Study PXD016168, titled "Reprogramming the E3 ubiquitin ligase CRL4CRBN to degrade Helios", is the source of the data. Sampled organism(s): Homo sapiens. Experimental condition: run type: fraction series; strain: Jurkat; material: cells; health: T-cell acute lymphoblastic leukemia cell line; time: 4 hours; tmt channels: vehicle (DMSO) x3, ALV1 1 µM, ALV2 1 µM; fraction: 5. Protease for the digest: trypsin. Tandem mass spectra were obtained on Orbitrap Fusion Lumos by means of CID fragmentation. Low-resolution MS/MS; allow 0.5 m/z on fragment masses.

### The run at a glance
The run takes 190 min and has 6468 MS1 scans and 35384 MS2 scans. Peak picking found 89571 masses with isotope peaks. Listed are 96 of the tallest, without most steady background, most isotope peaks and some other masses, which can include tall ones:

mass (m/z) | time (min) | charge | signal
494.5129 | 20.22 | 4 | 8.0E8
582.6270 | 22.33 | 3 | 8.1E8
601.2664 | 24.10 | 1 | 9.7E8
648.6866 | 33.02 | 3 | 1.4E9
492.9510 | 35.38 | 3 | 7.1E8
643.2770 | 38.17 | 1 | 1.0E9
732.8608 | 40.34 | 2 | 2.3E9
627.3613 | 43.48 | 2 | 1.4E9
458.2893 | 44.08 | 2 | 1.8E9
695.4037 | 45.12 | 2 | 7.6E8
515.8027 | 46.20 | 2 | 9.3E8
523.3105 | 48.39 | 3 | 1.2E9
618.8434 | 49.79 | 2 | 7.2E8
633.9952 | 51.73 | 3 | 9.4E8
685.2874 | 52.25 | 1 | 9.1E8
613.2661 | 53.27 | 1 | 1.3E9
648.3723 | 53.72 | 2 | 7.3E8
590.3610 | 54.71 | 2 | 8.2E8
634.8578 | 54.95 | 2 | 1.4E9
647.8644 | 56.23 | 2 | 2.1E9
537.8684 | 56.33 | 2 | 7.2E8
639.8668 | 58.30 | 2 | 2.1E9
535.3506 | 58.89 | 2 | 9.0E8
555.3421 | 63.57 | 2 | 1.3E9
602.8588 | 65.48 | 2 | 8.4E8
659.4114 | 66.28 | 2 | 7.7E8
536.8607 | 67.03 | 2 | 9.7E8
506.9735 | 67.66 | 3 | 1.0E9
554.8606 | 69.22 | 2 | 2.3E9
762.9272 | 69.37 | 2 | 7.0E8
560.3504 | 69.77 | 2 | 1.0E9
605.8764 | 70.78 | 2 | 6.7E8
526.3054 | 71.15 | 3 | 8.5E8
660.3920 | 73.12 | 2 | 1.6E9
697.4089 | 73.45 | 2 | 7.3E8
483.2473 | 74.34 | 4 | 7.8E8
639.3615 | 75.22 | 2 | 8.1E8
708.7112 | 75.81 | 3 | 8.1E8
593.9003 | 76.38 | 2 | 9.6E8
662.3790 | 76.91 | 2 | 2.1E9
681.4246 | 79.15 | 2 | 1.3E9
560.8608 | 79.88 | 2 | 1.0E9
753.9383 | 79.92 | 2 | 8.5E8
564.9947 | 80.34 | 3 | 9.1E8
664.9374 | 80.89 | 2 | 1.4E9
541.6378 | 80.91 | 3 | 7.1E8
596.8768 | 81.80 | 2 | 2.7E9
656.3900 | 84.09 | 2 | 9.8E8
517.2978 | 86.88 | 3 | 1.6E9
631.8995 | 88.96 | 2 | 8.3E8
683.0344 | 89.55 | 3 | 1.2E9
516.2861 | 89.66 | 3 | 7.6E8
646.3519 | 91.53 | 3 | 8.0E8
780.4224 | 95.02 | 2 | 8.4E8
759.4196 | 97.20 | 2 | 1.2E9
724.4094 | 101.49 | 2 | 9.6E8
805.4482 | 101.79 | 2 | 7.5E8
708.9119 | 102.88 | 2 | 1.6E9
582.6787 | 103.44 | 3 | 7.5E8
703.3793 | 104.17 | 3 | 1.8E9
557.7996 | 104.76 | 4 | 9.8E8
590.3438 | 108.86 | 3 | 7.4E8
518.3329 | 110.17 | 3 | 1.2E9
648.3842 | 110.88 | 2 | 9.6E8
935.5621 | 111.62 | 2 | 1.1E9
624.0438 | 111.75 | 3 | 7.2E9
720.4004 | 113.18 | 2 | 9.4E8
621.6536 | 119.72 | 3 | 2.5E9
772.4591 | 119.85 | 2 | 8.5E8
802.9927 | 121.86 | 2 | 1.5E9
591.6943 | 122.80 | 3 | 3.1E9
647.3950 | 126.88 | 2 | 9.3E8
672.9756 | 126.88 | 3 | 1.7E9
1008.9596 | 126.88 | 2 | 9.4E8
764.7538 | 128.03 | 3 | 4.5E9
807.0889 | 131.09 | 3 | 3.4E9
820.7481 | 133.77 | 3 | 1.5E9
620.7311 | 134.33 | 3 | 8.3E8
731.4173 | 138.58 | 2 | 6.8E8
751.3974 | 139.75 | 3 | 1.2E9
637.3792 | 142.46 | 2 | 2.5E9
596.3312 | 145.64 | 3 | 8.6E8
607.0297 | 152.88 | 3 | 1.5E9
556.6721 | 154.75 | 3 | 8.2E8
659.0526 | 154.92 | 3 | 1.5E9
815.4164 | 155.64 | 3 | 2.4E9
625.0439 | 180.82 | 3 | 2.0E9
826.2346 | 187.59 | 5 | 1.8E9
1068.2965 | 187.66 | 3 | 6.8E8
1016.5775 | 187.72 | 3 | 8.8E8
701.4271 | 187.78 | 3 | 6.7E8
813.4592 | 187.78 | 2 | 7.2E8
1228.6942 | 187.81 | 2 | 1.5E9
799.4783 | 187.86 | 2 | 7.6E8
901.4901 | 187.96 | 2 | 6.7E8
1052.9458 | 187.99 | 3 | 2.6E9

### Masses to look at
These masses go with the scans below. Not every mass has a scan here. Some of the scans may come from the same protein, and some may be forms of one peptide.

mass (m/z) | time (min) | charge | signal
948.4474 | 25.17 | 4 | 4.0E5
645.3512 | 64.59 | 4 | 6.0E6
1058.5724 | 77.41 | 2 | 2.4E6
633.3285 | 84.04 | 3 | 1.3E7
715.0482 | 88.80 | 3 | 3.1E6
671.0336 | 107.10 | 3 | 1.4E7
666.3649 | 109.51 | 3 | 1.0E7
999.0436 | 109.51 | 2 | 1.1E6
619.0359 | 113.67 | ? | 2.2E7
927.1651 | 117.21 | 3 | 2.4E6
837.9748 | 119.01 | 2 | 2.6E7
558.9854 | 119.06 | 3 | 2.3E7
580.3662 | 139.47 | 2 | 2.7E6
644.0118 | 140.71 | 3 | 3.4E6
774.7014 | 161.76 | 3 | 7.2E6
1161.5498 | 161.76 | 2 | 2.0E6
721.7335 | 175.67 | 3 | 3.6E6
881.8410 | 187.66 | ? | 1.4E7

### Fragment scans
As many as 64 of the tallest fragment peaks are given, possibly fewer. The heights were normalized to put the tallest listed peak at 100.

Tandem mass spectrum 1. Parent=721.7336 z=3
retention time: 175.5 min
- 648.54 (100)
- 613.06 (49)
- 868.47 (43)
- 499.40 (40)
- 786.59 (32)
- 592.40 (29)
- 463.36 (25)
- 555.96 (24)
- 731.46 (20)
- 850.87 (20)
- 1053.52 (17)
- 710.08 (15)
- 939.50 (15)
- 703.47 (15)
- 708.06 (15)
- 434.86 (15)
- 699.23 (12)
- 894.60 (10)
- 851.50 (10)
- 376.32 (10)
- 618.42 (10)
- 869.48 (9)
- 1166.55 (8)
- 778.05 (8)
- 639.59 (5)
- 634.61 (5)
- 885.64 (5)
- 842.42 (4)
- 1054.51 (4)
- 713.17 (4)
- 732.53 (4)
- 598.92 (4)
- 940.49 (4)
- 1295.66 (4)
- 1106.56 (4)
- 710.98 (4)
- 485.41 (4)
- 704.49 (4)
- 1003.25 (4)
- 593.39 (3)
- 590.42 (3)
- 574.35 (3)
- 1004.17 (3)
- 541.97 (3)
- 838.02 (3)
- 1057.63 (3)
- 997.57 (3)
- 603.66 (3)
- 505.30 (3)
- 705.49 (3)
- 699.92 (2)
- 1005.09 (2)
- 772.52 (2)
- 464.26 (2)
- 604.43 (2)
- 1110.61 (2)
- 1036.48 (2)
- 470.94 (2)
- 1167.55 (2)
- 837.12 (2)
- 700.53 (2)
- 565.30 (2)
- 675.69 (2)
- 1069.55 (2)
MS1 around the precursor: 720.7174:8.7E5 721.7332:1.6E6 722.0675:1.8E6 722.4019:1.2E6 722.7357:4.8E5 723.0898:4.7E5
Likeliest peptide: [TMT6plex]-QFLIHELNAFEESK[TMT6plex] [almost certain]
From: Centrosomal protein 20 (CEP20, Q96NB1)
Ions assigned: y1 (376.32), b5^2+ or y5^2+ (434.86), y2 (463.36), y2 iso1 (464.26), b6^2+ (499.40), b2 (505.30), b7^2+ (555.96), y3-H2O (574.35), a3 (590.42), y3 (592.40), y3 iso1 (593.39), b8^2+ (613.06), b3 (618.42), y9^2+ or b9^2+ (648.54), a4 or y4-H2O (703.47), y10-H2O^2+ (708.06), b4 (731.46), b4 iso1 (732.53), b11^2+ (786.59), b12^2+ (850.87), y5 (868.47), y5 iso1 (869.48), b13^2+ or y13-H2O^2+ (894.60), y6 (939.50), y6 iso1 (940.49), b6 (997.57), y7-NH3 (1036.48), y7 (1053.52), y7 iso1 (1054.51), b7 (1110.61), y8 (1166.55), y8 iso1 (1167.55)

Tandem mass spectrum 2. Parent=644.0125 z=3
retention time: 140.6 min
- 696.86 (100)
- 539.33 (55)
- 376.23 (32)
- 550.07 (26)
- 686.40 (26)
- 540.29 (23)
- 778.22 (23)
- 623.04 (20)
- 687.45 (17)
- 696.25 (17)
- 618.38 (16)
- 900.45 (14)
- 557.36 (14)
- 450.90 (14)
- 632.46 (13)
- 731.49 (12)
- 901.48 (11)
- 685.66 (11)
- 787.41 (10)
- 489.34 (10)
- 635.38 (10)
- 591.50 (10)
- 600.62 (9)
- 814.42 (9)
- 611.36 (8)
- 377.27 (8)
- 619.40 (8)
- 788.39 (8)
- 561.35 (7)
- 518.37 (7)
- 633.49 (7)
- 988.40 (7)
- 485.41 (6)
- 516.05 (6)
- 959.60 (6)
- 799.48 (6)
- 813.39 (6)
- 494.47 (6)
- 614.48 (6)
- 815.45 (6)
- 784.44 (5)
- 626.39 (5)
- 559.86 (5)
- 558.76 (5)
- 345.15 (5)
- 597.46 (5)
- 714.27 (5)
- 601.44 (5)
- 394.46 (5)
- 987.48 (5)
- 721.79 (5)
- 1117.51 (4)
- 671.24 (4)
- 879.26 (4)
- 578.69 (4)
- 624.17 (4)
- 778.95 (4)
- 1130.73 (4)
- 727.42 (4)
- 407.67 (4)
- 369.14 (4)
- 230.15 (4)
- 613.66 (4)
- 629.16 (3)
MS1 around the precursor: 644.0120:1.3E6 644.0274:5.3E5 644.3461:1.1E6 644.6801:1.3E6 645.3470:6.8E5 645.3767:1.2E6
Likeliest peptide: [TMT6plex]-EELGELSEQFYK[TMT6plex] [almost certain]
From: Lon protease homolog 2, peroxisomal (LONP2, Q86WA8)
Ions assigned: y1 (376.23), y1 iso1 (377.27), y4^2+ (407.67), b6^2+ (450.90), y2 (539.33), y2 iso1 (540.29), b8^2+ (558.76), b9^2+ (623.04), y3 (686.40), b10^2+ (696.25), y10^2+ (721.79), b11^2+ or y11-NH3^2+ (778.22), b5 (787.41), y4 (814.42), y4 iso1 (815.45), b6 (900.45), b7 (987.48)

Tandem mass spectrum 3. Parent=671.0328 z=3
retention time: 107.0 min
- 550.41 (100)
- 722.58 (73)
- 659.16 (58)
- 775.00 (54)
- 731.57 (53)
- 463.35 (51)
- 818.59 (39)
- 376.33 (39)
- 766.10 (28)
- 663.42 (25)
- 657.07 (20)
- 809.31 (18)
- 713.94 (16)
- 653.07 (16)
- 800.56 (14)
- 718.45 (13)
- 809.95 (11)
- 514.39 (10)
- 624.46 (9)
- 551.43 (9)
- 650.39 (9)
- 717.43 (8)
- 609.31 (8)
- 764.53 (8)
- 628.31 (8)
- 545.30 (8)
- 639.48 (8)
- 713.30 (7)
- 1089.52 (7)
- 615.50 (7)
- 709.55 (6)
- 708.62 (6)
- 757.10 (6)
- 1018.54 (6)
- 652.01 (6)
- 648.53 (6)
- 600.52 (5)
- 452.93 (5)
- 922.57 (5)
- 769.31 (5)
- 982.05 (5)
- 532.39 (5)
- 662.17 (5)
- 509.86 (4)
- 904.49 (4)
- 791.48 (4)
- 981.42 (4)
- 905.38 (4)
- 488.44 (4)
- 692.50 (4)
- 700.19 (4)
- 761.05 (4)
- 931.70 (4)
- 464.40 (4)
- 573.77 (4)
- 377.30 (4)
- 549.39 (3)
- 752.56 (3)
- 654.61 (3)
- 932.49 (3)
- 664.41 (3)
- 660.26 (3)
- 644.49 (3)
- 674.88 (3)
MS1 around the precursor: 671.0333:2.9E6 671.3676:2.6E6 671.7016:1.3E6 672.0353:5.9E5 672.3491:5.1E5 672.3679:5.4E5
Likeliest peptide: FRQDLMNIAGTTLSSK[TMT6plex] [almost certain]
From: T-complex protein 1 subunit beta (CCT2, P78371)
Ions assigned: y1 (376.33), y1 iso1 (377.30), y2 (463.35), y2 iso1 (464.40), b8^2+ (509.86), y3-H2O (532.39), y3 (550.41), y3 iso1 (551.43), b11^2+ (624.46), y4 (663.42), y4 iso1 (664.41), b12^2+ (674.88), b13-H2O^2+ (722.58), b13^2+ (731.57), y5 (764.53), b14-H2O^2+ (766.10), b14^2+ (775.00), b6 (791.48), b15^2+ (818.59), y7 (922.57), b8 (1018.54), b9 (1089.52)

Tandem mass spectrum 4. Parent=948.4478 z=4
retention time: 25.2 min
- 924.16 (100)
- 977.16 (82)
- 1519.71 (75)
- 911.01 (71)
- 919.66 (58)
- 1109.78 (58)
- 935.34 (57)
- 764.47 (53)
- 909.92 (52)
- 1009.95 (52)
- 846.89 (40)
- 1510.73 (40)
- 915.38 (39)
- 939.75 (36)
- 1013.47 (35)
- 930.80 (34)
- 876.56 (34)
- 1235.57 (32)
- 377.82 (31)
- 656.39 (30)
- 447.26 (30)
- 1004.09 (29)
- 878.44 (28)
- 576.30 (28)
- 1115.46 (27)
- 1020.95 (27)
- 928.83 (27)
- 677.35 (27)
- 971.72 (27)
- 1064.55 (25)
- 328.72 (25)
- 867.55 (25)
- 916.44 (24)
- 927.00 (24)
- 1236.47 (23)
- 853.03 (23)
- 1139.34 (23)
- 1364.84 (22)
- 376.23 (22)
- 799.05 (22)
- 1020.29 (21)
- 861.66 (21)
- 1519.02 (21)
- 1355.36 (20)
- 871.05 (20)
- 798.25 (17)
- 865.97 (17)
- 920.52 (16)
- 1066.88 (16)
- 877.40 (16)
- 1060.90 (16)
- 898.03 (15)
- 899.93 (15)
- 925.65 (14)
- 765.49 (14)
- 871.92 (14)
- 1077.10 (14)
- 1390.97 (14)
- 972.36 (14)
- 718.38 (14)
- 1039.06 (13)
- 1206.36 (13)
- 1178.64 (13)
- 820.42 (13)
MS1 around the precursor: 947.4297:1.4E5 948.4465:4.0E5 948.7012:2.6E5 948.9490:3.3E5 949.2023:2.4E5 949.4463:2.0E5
Likeliest peptide: [TMT6plex]-K[TMT6plex]S[Phospho]PC[Carbamidomethyl]AGSTSLSHSPGC[Carbamidomethyl]SSTQGNGENSTEAK[TMT6plex] [more likely than not]; [TMT6plex]-K[TMT6plex]SPC[Carbamidomethyl]AGSTS[Phospho]LSHSPGC[Carbamidomethyl]SSTQGNGENSTEAK[TMT6plex] [less likely]
From: Isoform 3 of Ligand-dependent corepressor (LCOR, Q96JN0-3), if the peptide is right
Ions assigned, taking the likeliest candidate: b2-H3PO4^2+ (328.72), y1 (376.23), b2^2+ (377.82), y2 (447.26), y3 (576.30), b2-H3PO4 (656.39), y4 (677.35), b16^3+ (718.38), y5 (764.47), y5 iso1 (765.49), b20^3+ (853.03), b13-H3PO4^2+ (871.05), b12^2+ (876.56), y6 (878.44), y15^2+ (899.93), b22^3+ (909.92), precursor-H3PO4^4+ (924.16), y16^2+ or b23^3+ (928.83), y17^2+ (977.16), b25^3+ (1009.95), y28^3+ (1013.47), y18^2+ (1020.95), b26^3+ (1039.06), y8 (1064.55), b16^2+ (1077.10), b28^3+ or b18-H3PO4^2+ (1115.46), b29^3+ or b6 (1139.34), y9 (1178.64), y10 (1235.57), y10 iso1 (1236.47), y25^2+ or b22-H2O^2+ (1355.36), y26^2+ (1390.97), y28^2+ (1519.02)

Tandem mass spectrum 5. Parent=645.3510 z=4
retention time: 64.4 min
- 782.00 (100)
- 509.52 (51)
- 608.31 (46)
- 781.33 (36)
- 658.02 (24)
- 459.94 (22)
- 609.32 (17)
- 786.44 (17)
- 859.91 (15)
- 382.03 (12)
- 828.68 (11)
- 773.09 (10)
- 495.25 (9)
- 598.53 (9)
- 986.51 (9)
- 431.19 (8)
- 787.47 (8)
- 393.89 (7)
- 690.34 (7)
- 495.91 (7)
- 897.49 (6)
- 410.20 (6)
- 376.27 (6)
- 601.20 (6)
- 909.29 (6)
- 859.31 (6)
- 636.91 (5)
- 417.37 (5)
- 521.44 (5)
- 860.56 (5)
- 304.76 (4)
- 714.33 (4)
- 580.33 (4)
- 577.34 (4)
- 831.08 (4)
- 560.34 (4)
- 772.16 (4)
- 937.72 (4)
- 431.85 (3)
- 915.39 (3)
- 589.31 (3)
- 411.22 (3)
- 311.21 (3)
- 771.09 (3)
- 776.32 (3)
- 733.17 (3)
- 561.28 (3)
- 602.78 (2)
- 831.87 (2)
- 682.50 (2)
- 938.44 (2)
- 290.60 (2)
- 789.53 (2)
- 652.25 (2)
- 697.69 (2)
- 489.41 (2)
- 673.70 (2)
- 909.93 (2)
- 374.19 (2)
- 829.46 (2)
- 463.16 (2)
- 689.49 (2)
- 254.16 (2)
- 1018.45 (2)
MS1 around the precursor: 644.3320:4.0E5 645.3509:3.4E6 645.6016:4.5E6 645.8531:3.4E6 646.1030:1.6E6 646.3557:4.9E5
Likeliest peptide: [TMT6plex]-GSPHPGVGVPTYYNHPEALK[TMT6plex] [almost certain]
From: Mitotic deacetylase-associated SANT domain protein (MIDEAS, Q6PJG2)
Ions assigned: b2 (374.19), y1 (376.27), b6^2+ (382.03), b7^2+ (431.19), b8^2+ (459.94), y2 (489.41), b9^2+ (509.52), y3 (560.34), b15^3+ (598.53), b4 or b11^2+ (608.31), y16^3+ (658.02), y4 (689.49), y11^2+ (781.33), y5 (786.44), y5 iso1 (787.47), b14^2+ (828.68), y12^2+ (831.08), y13^2+ (859.91), y15^2+ (937.72), y16^2+ (986.51)

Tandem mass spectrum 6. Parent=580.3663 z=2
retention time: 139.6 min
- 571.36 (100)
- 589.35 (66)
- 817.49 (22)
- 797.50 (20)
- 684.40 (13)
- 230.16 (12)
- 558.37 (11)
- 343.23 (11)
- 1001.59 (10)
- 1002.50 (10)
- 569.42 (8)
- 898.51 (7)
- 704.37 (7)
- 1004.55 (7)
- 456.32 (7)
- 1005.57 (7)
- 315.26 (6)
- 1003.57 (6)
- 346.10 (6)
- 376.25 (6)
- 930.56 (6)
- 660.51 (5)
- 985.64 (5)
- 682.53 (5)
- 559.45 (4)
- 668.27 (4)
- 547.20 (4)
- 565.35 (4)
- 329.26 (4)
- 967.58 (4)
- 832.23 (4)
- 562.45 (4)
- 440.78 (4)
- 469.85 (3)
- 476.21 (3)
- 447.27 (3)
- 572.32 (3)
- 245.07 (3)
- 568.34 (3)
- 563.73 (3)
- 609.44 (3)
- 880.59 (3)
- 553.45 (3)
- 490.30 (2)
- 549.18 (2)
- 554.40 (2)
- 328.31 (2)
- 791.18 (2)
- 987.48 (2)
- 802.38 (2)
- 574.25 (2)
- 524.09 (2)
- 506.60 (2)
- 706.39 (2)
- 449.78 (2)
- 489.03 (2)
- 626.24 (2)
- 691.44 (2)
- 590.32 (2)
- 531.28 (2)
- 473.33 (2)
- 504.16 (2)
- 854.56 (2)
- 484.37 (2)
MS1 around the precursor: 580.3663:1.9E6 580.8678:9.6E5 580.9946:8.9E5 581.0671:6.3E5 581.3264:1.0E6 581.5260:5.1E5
Likeliest peptide: [TMT6plex]-ILDIITSR [almost certain]
From: Annexin A6 (ANXA6, P08133)
Ions assigned: y2-NH3 (245.07), a1 (315.26), b1 (343.23), y3-NH3 (346.10), b2 (456.32), y4 (476.21), b3-H2O (553.45), y5 (589.35), y5 iso1 (590.32), b4 (684.40), y6 (704.37), b5 (797.50), y7 (817.49), b6-H2O (880.59), b6 (898.51), b7-H2O (967.58), b7 (985.64)

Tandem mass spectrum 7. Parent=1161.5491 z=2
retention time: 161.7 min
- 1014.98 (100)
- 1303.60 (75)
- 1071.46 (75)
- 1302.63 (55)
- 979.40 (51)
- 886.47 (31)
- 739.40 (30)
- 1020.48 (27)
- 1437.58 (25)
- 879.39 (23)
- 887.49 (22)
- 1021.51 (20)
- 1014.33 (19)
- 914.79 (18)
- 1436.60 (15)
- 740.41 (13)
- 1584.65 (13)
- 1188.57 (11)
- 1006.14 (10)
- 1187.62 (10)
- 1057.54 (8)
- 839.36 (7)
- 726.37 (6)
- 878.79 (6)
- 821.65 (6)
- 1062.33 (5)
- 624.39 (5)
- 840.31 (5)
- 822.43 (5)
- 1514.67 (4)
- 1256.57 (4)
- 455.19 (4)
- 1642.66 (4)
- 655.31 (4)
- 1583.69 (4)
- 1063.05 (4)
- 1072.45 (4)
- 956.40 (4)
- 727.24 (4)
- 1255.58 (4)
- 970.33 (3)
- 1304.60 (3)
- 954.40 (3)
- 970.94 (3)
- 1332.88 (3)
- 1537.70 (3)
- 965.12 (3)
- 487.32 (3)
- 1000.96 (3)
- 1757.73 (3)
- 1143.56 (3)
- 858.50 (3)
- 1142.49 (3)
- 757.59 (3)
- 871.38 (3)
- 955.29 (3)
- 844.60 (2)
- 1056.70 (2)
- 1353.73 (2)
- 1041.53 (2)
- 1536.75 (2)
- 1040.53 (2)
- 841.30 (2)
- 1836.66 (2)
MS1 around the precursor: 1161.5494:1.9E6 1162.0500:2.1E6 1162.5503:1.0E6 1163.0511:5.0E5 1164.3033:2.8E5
Likeliest peptide: [TMT6plex]-GSIHDFPGFDPNQDAEALY [almost certain]
From: Annexin A6 (ANXA6, P08133)
Ions assigned: b3 (487.32), b4 (624.39), b5 (739.40), b5 iso1 (740.41), a6 (858.50), b14^2+ (879.39), b6 (886.47), b6 iso1 (887.49), b15^2+ (914.79), b16^2+ (979.40), b17^2+ (1014.33), y9 (1020.48), y9 iso1 (1021.51), b8 (1040.53), b18^2+ (1071.46), b9 (1187.62), b10 (1302.63), y13 (1436.60), y14 (1583.69)

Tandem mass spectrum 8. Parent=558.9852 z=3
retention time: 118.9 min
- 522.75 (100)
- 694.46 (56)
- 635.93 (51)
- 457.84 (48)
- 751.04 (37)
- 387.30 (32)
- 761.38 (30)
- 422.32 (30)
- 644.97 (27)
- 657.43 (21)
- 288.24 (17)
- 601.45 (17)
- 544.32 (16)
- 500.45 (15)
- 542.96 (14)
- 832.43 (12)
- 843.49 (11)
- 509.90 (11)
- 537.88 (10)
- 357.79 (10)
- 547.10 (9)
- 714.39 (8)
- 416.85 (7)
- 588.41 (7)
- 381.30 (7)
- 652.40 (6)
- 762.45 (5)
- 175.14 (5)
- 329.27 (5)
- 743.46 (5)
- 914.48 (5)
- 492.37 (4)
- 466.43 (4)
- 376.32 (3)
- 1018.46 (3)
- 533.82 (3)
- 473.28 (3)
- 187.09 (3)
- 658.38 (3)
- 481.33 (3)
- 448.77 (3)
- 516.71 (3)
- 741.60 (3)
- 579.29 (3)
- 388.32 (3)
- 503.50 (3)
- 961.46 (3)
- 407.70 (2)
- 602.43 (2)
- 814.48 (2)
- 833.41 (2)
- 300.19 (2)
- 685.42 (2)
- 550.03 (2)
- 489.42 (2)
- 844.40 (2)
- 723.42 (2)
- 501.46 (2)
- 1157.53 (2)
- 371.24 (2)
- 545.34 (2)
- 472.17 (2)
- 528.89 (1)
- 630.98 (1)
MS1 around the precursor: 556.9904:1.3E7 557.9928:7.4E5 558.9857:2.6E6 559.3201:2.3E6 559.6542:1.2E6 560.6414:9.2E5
Likeliest peptide: [TMT6plex]-SGVALGEAC[Carbamidomethyl]TIVLR [almost certain]
From: T-complex protein 1 subunit beta (CCT2, P78371)
Ions assigned: y1 (175.14), y2 (288.24), b6^2+ (357.79), y6^2+ (381.30), y3 (387.30), y3 iso1 (388.32), y7-H2O^2+ (407.70), y7^2+ (416.85), b7^2+ (422.32), b8-H2O^2+ (448.77), b8^2+ (457.84), b3 (473.28), y8^2+ (481.33), y4 (500.45), y4 iso1 (501.46), y9^2+ (509.90), b9^2+ (537.88), b4 (544.32), b4 iso1 (545.34), b10-H2O^2+ (579.29), b10^2+ (588.41), y5 (601.45), y5 iso1 (602.43), b11-H2O^2+ (635.93), b11^2+ (644.97), b5 (657.43), b5 iso1 (658.38), b12^2+ (694.46), b6 (714.39), y6-H2O (743.46), b13^2+ (751.04), y6 (761.38), y6 iso1 (762.45), y7-H2O (814.48), y7 (832.43), y7 iso1 (833.41), b7 (843.49), b7 iso1 (844.40), b8 (914.48), y8 (961.46), y9 (1018.46)

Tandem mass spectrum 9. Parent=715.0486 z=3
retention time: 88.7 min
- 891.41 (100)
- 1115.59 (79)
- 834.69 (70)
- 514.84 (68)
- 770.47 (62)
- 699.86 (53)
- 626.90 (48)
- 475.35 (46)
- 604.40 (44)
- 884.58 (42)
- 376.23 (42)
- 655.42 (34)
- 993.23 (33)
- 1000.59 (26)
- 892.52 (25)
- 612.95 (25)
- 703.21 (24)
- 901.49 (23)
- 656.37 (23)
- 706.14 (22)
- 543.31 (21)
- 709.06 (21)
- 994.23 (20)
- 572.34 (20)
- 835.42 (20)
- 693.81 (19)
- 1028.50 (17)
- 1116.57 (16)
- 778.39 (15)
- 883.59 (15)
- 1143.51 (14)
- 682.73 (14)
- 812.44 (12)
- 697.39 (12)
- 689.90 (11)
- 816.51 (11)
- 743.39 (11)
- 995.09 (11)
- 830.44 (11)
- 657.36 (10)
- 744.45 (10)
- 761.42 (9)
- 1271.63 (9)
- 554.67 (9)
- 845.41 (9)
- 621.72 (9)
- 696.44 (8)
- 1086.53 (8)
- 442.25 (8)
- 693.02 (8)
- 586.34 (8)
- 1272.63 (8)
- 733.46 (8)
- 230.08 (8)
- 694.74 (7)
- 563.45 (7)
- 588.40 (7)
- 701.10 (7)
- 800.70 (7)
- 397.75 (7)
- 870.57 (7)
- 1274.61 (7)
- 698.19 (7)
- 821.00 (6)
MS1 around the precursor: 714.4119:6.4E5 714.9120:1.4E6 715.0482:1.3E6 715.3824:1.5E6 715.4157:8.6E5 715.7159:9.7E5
Likeliest peptide: [TMT6plex]-EALLSSAVDHGS[Formyl]DEVK[TMT6plex] [highly likely]
From: T-complex protein 1 subunit beta (CCT2, P78371)
Ions assigned: y1 (376.23), y2 (475.35), y7^2+ (514.84), b3 (543.31), y8-H2O^2+ (563.45), y8^2+ (572.34), y3-H2O (586.34), y3 (604.40), y9-H2O^2+ (612.95), y9^2+ (621.72), b10^2+ (626.90), b11^2+ (655.42), precursor-H2O^3+ (709.06), b5 (743.39), b13-H2O^2+ (761.42), b13^2+ (770.47), y13^2+ (800.70), b6-H2O (812.44), y5-H2O (816.51), b6 (830.44), b14^2+ (834.69), b15^2+ (884.58), y6 (891.41), y6 iso1 (892.52), b7 (901.49), b8 (1000.59), y7 (1028.50), b9 (1115.59), b9 iso1 (1116.57), y8 (1143.51)

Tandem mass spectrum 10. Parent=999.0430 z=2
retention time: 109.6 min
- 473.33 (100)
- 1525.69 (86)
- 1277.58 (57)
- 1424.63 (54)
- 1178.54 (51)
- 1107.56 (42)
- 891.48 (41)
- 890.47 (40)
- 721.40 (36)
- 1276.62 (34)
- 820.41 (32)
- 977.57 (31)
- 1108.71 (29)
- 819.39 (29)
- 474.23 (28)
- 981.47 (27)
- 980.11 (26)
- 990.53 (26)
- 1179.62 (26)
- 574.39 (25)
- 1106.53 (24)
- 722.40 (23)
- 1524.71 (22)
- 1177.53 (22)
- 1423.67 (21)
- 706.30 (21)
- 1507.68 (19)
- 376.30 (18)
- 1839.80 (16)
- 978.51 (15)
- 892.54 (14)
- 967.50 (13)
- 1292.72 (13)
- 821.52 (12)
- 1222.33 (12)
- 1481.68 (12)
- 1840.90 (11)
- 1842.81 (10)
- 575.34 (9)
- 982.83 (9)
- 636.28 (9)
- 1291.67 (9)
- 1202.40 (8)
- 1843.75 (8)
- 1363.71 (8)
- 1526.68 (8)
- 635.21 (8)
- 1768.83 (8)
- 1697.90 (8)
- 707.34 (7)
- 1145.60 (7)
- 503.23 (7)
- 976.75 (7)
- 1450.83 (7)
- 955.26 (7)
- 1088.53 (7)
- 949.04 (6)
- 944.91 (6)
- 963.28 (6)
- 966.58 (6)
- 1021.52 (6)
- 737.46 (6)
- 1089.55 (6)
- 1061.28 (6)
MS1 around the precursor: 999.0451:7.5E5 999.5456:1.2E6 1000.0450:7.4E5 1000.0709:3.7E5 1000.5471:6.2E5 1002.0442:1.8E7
Likeliest peptide: [TMT6plex]-ASC[Carbamidomethyl]SALASEAVFTPK[TMT6plex] [almost certain]
From: Isoform 3 of Ligand-dependent corepressor (LCOR, Q96JN0-3)
Ions assigned: y1 (376.30), y2 (473.33), y2 iso1 (474.23), y3 (574.39), y3 iso1 (575.34), b4 (635.21), b5 (706.30), b5 iso1 (707.34), y4 (721.40), b6 (819.39), y5 (820.41), y5 iso1 (821.52), b7 (890.47), y6 (891.48), y6 iso1 (892.54), b8 (977.57), b8 iso1 (978.51), b9-H2O (1088.53), b9 (1106.53), y8 (1107.56), y8 iso1 (1108.71), b10 (1177.53), y9 (1178.54), y9 iso1 (1179.62), b11 (1276.62), y10 (1291.67), b12 (1423.67), b13 (1524.71)

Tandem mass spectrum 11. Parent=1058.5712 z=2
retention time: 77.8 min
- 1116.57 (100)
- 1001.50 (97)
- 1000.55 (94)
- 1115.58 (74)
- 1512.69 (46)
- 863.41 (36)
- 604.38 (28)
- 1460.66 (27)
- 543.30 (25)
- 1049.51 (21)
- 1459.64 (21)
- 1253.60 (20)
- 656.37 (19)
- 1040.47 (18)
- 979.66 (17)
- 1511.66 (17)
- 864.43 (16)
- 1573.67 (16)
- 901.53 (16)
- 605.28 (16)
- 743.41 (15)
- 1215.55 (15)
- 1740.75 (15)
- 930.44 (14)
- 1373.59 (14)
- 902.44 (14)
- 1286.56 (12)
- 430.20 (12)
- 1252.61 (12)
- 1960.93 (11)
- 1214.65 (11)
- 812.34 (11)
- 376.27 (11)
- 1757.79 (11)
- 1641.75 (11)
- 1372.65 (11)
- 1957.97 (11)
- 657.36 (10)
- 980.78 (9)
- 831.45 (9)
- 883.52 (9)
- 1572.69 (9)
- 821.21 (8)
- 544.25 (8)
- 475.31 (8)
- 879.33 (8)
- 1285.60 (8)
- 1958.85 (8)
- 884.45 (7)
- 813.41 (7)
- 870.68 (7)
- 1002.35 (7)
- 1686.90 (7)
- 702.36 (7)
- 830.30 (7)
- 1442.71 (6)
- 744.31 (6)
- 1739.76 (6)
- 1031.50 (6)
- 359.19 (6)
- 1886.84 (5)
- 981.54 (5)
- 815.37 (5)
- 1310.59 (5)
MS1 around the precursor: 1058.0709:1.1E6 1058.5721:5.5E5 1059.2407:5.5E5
Likeliest peptide: [TMT6plex]-EALLSSAVDHGSDEVK[TMT6plex] selected as M+1 [almost certain]
From: T-complex protein 1 subunit beta (CCT2, P78371)
Ions assigned: y1 (376.27), b2 (430.20), y2 (475.31), b3 (543.30), b3 iso1 (544.25), y3 (604.38), b4 (656.37), b4 iso1 (657.36), y4-NH3 (702.36), b5 (743.41), b5 iso1 (744.31), b6-H2O (812.34), b6 (830.30), y6 (863.41), y6 iso1 (864.43), b7-H2O (883.52), b7 (901.53), b8 or y7 (1000.55), y8 or b9 (1115.58), y9 (1214.65), b10 (1252.61), y10 (1285.60), y11 (1372.65), y12-NH3 (1442.71), y12 (1459.64), b13 (1511.66), y13 (1572.69), b15 (1739.76)

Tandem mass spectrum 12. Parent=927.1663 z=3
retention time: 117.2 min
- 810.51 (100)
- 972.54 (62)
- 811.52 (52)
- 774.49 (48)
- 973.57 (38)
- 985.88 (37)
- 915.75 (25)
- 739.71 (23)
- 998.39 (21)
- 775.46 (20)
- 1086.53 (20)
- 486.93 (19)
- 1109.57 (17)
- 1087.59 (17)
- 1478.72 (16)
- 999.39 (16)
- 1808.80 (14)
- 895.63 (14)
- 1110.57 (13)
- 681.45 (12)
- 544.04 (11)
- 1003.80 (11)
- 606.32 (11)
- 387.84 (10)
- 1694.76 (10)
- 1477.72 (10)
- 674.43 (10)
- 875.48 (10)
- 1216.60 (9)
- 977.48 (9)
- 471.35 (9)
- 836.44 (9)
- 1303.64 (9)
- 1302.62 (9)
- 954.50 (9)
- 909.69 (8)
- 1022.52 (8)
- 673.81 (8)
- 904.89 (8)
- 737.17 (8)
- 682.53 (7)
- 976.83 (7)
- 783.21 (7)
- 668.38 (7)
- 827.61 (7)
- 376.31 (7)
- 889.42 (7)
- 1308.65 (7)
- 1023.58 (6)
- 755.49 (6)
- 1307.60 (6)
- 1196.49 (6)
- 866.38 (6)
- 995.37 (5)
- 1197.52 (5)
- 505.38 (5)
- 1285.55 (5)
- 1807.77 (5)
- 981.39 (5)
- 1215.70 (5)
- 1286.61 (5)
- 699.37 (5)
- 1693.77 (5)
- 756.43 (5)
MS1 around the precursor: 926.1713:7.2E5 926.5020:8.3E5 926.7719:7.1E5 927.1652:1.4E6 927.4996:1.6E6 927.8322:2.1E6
Likeliest peptide: [TMT6plex]-IQPLEPDSPTGLSENPTPATEK[TMT6plex] [almost certain]
From: Zinc finger and BTB domain-containing protein 21 (ZBTB21, Q9ULJ3)
Ions assigned: y1 (376.31), y5^2+ (387.84), b2 (471.35), y7^2+ (486.93), y2 (505.38), y8^2+ (544.04), y3 (606.32), b11-H2O^2+ (673.81), b4 (681.45), y11-H2O^2+ (699.37), y12^2+ (737.17), b12^2+ (739.71), y5 (774.49), y5 iso1 (775.46), b5 (810.51), b5 iso1 (811.52), y14^2+ (836.44), y6 (875.48), b6-H2O (889.42), b15-H2O^2+ (895.63), b15^2+ (904.89), y7-H2O (954.50), y7 (972.54), y7 iso1 (973.57), y17^2+ (985.88), b17^2+ (1003.80), b7 (1022.52), b7 iso1 (1023.58), y8 (1086.53), b8 (1109.57), b8 iso1 (1110.57), y9 (1215.70), y10-NH3 (1285.55), y10-NH3 iso1 (1286.61), y10 (1302.62), b10 (1307.60), b12 (1477.72), b14 (1693.77), b15 (1807.77)

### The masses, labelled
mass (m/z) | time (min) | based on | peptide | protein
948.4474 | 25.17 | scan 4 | [TMT6plex]-K[TMT6plex]S[Phospho]PC[Carbamidomethyl]AGSTSLSHSPGC[Carbamidomethyl]SSTQGNGENSTEAK[TMT6plex] (uncertain) | LCOR, if the peptide is right
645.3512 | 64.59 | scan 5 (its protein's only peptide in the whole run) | [TMT6plex]-GSPHPGVGVPTYYNHPEALK[TMT6plex] | MIDEAS (rests on one peptide)
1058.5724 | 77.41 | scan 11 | [TMT6plex]-EALLSSAVDHGSDEVK[TMT6plex] selected as M+1 | CCT2
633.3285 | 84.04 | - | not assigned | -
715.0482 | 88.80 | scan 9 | [TMT6plex]-EALLSSAVDHGS[Formyl]DEVK[TMT6plex] | CCT2
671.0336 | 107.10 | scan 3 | FRQDLMNIAGTTLSSK[TMT6plex] | CCT2
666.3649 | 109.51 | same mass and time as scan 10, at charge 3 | [TMT6plex]-ASC[Carbamidomethyl]SALASEAVFTPK[TMT6plex] | LCOR
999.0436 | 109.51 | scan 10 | [TMT6plex]-ASC[Carbamidomethyl]SALASEAVFTPK[TMT6plex] | LCOR
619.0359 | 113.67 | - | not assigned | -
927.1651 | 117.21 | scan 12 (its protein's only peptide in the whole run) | [TMT6plex]-IQPLEPDSPTGLSENPTPATEK[TMT6plex] | ZBTB21 (rests on one peptide)
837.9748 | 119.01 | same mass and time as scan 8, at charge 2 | [TMT6plex]-SGVALGEAC[Carbamidomethyl]TIVLR | CCT2
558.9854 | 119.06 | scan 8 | [TMT6plex]-SGVALGEAC[Carbamidomethyl]TIVLR | CCT2
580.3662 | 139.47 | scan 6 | [TMT6plex]-ILDIITSR | ANXA6
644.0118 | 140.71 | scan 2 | [TMT6plex]-EELGELSEQFYK[TMT6plex] | LONP2
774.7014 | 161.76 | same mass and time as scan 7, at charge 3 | [TMT6plex]-GSIHDFPGFDPNQDAEALY | ANXA6
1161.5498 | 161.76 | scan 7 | [TMT6plex]-GSIHDFPGFDPNQDAEALY | ANXA6
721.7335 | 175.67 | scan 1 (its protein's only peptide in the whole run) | [TMT6plex]-QFLIHELNAFEESK[TMT6plex] | CEP20 (rests on one peptide)
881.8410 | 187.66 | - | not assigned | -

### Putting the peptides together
- Scans 3, 8, 9 and 11: 3 peptides of T-complex protein 1 subunit beta (CCT2, P78371). These scans cover residues 139-170 and 363-376 of its 535 residues.
- Scans 6 and 7: 2 peptides of Annexin A6 (ANXA6, P08133). These scans cover residues 12-30 and 43-50 of its 673 residues.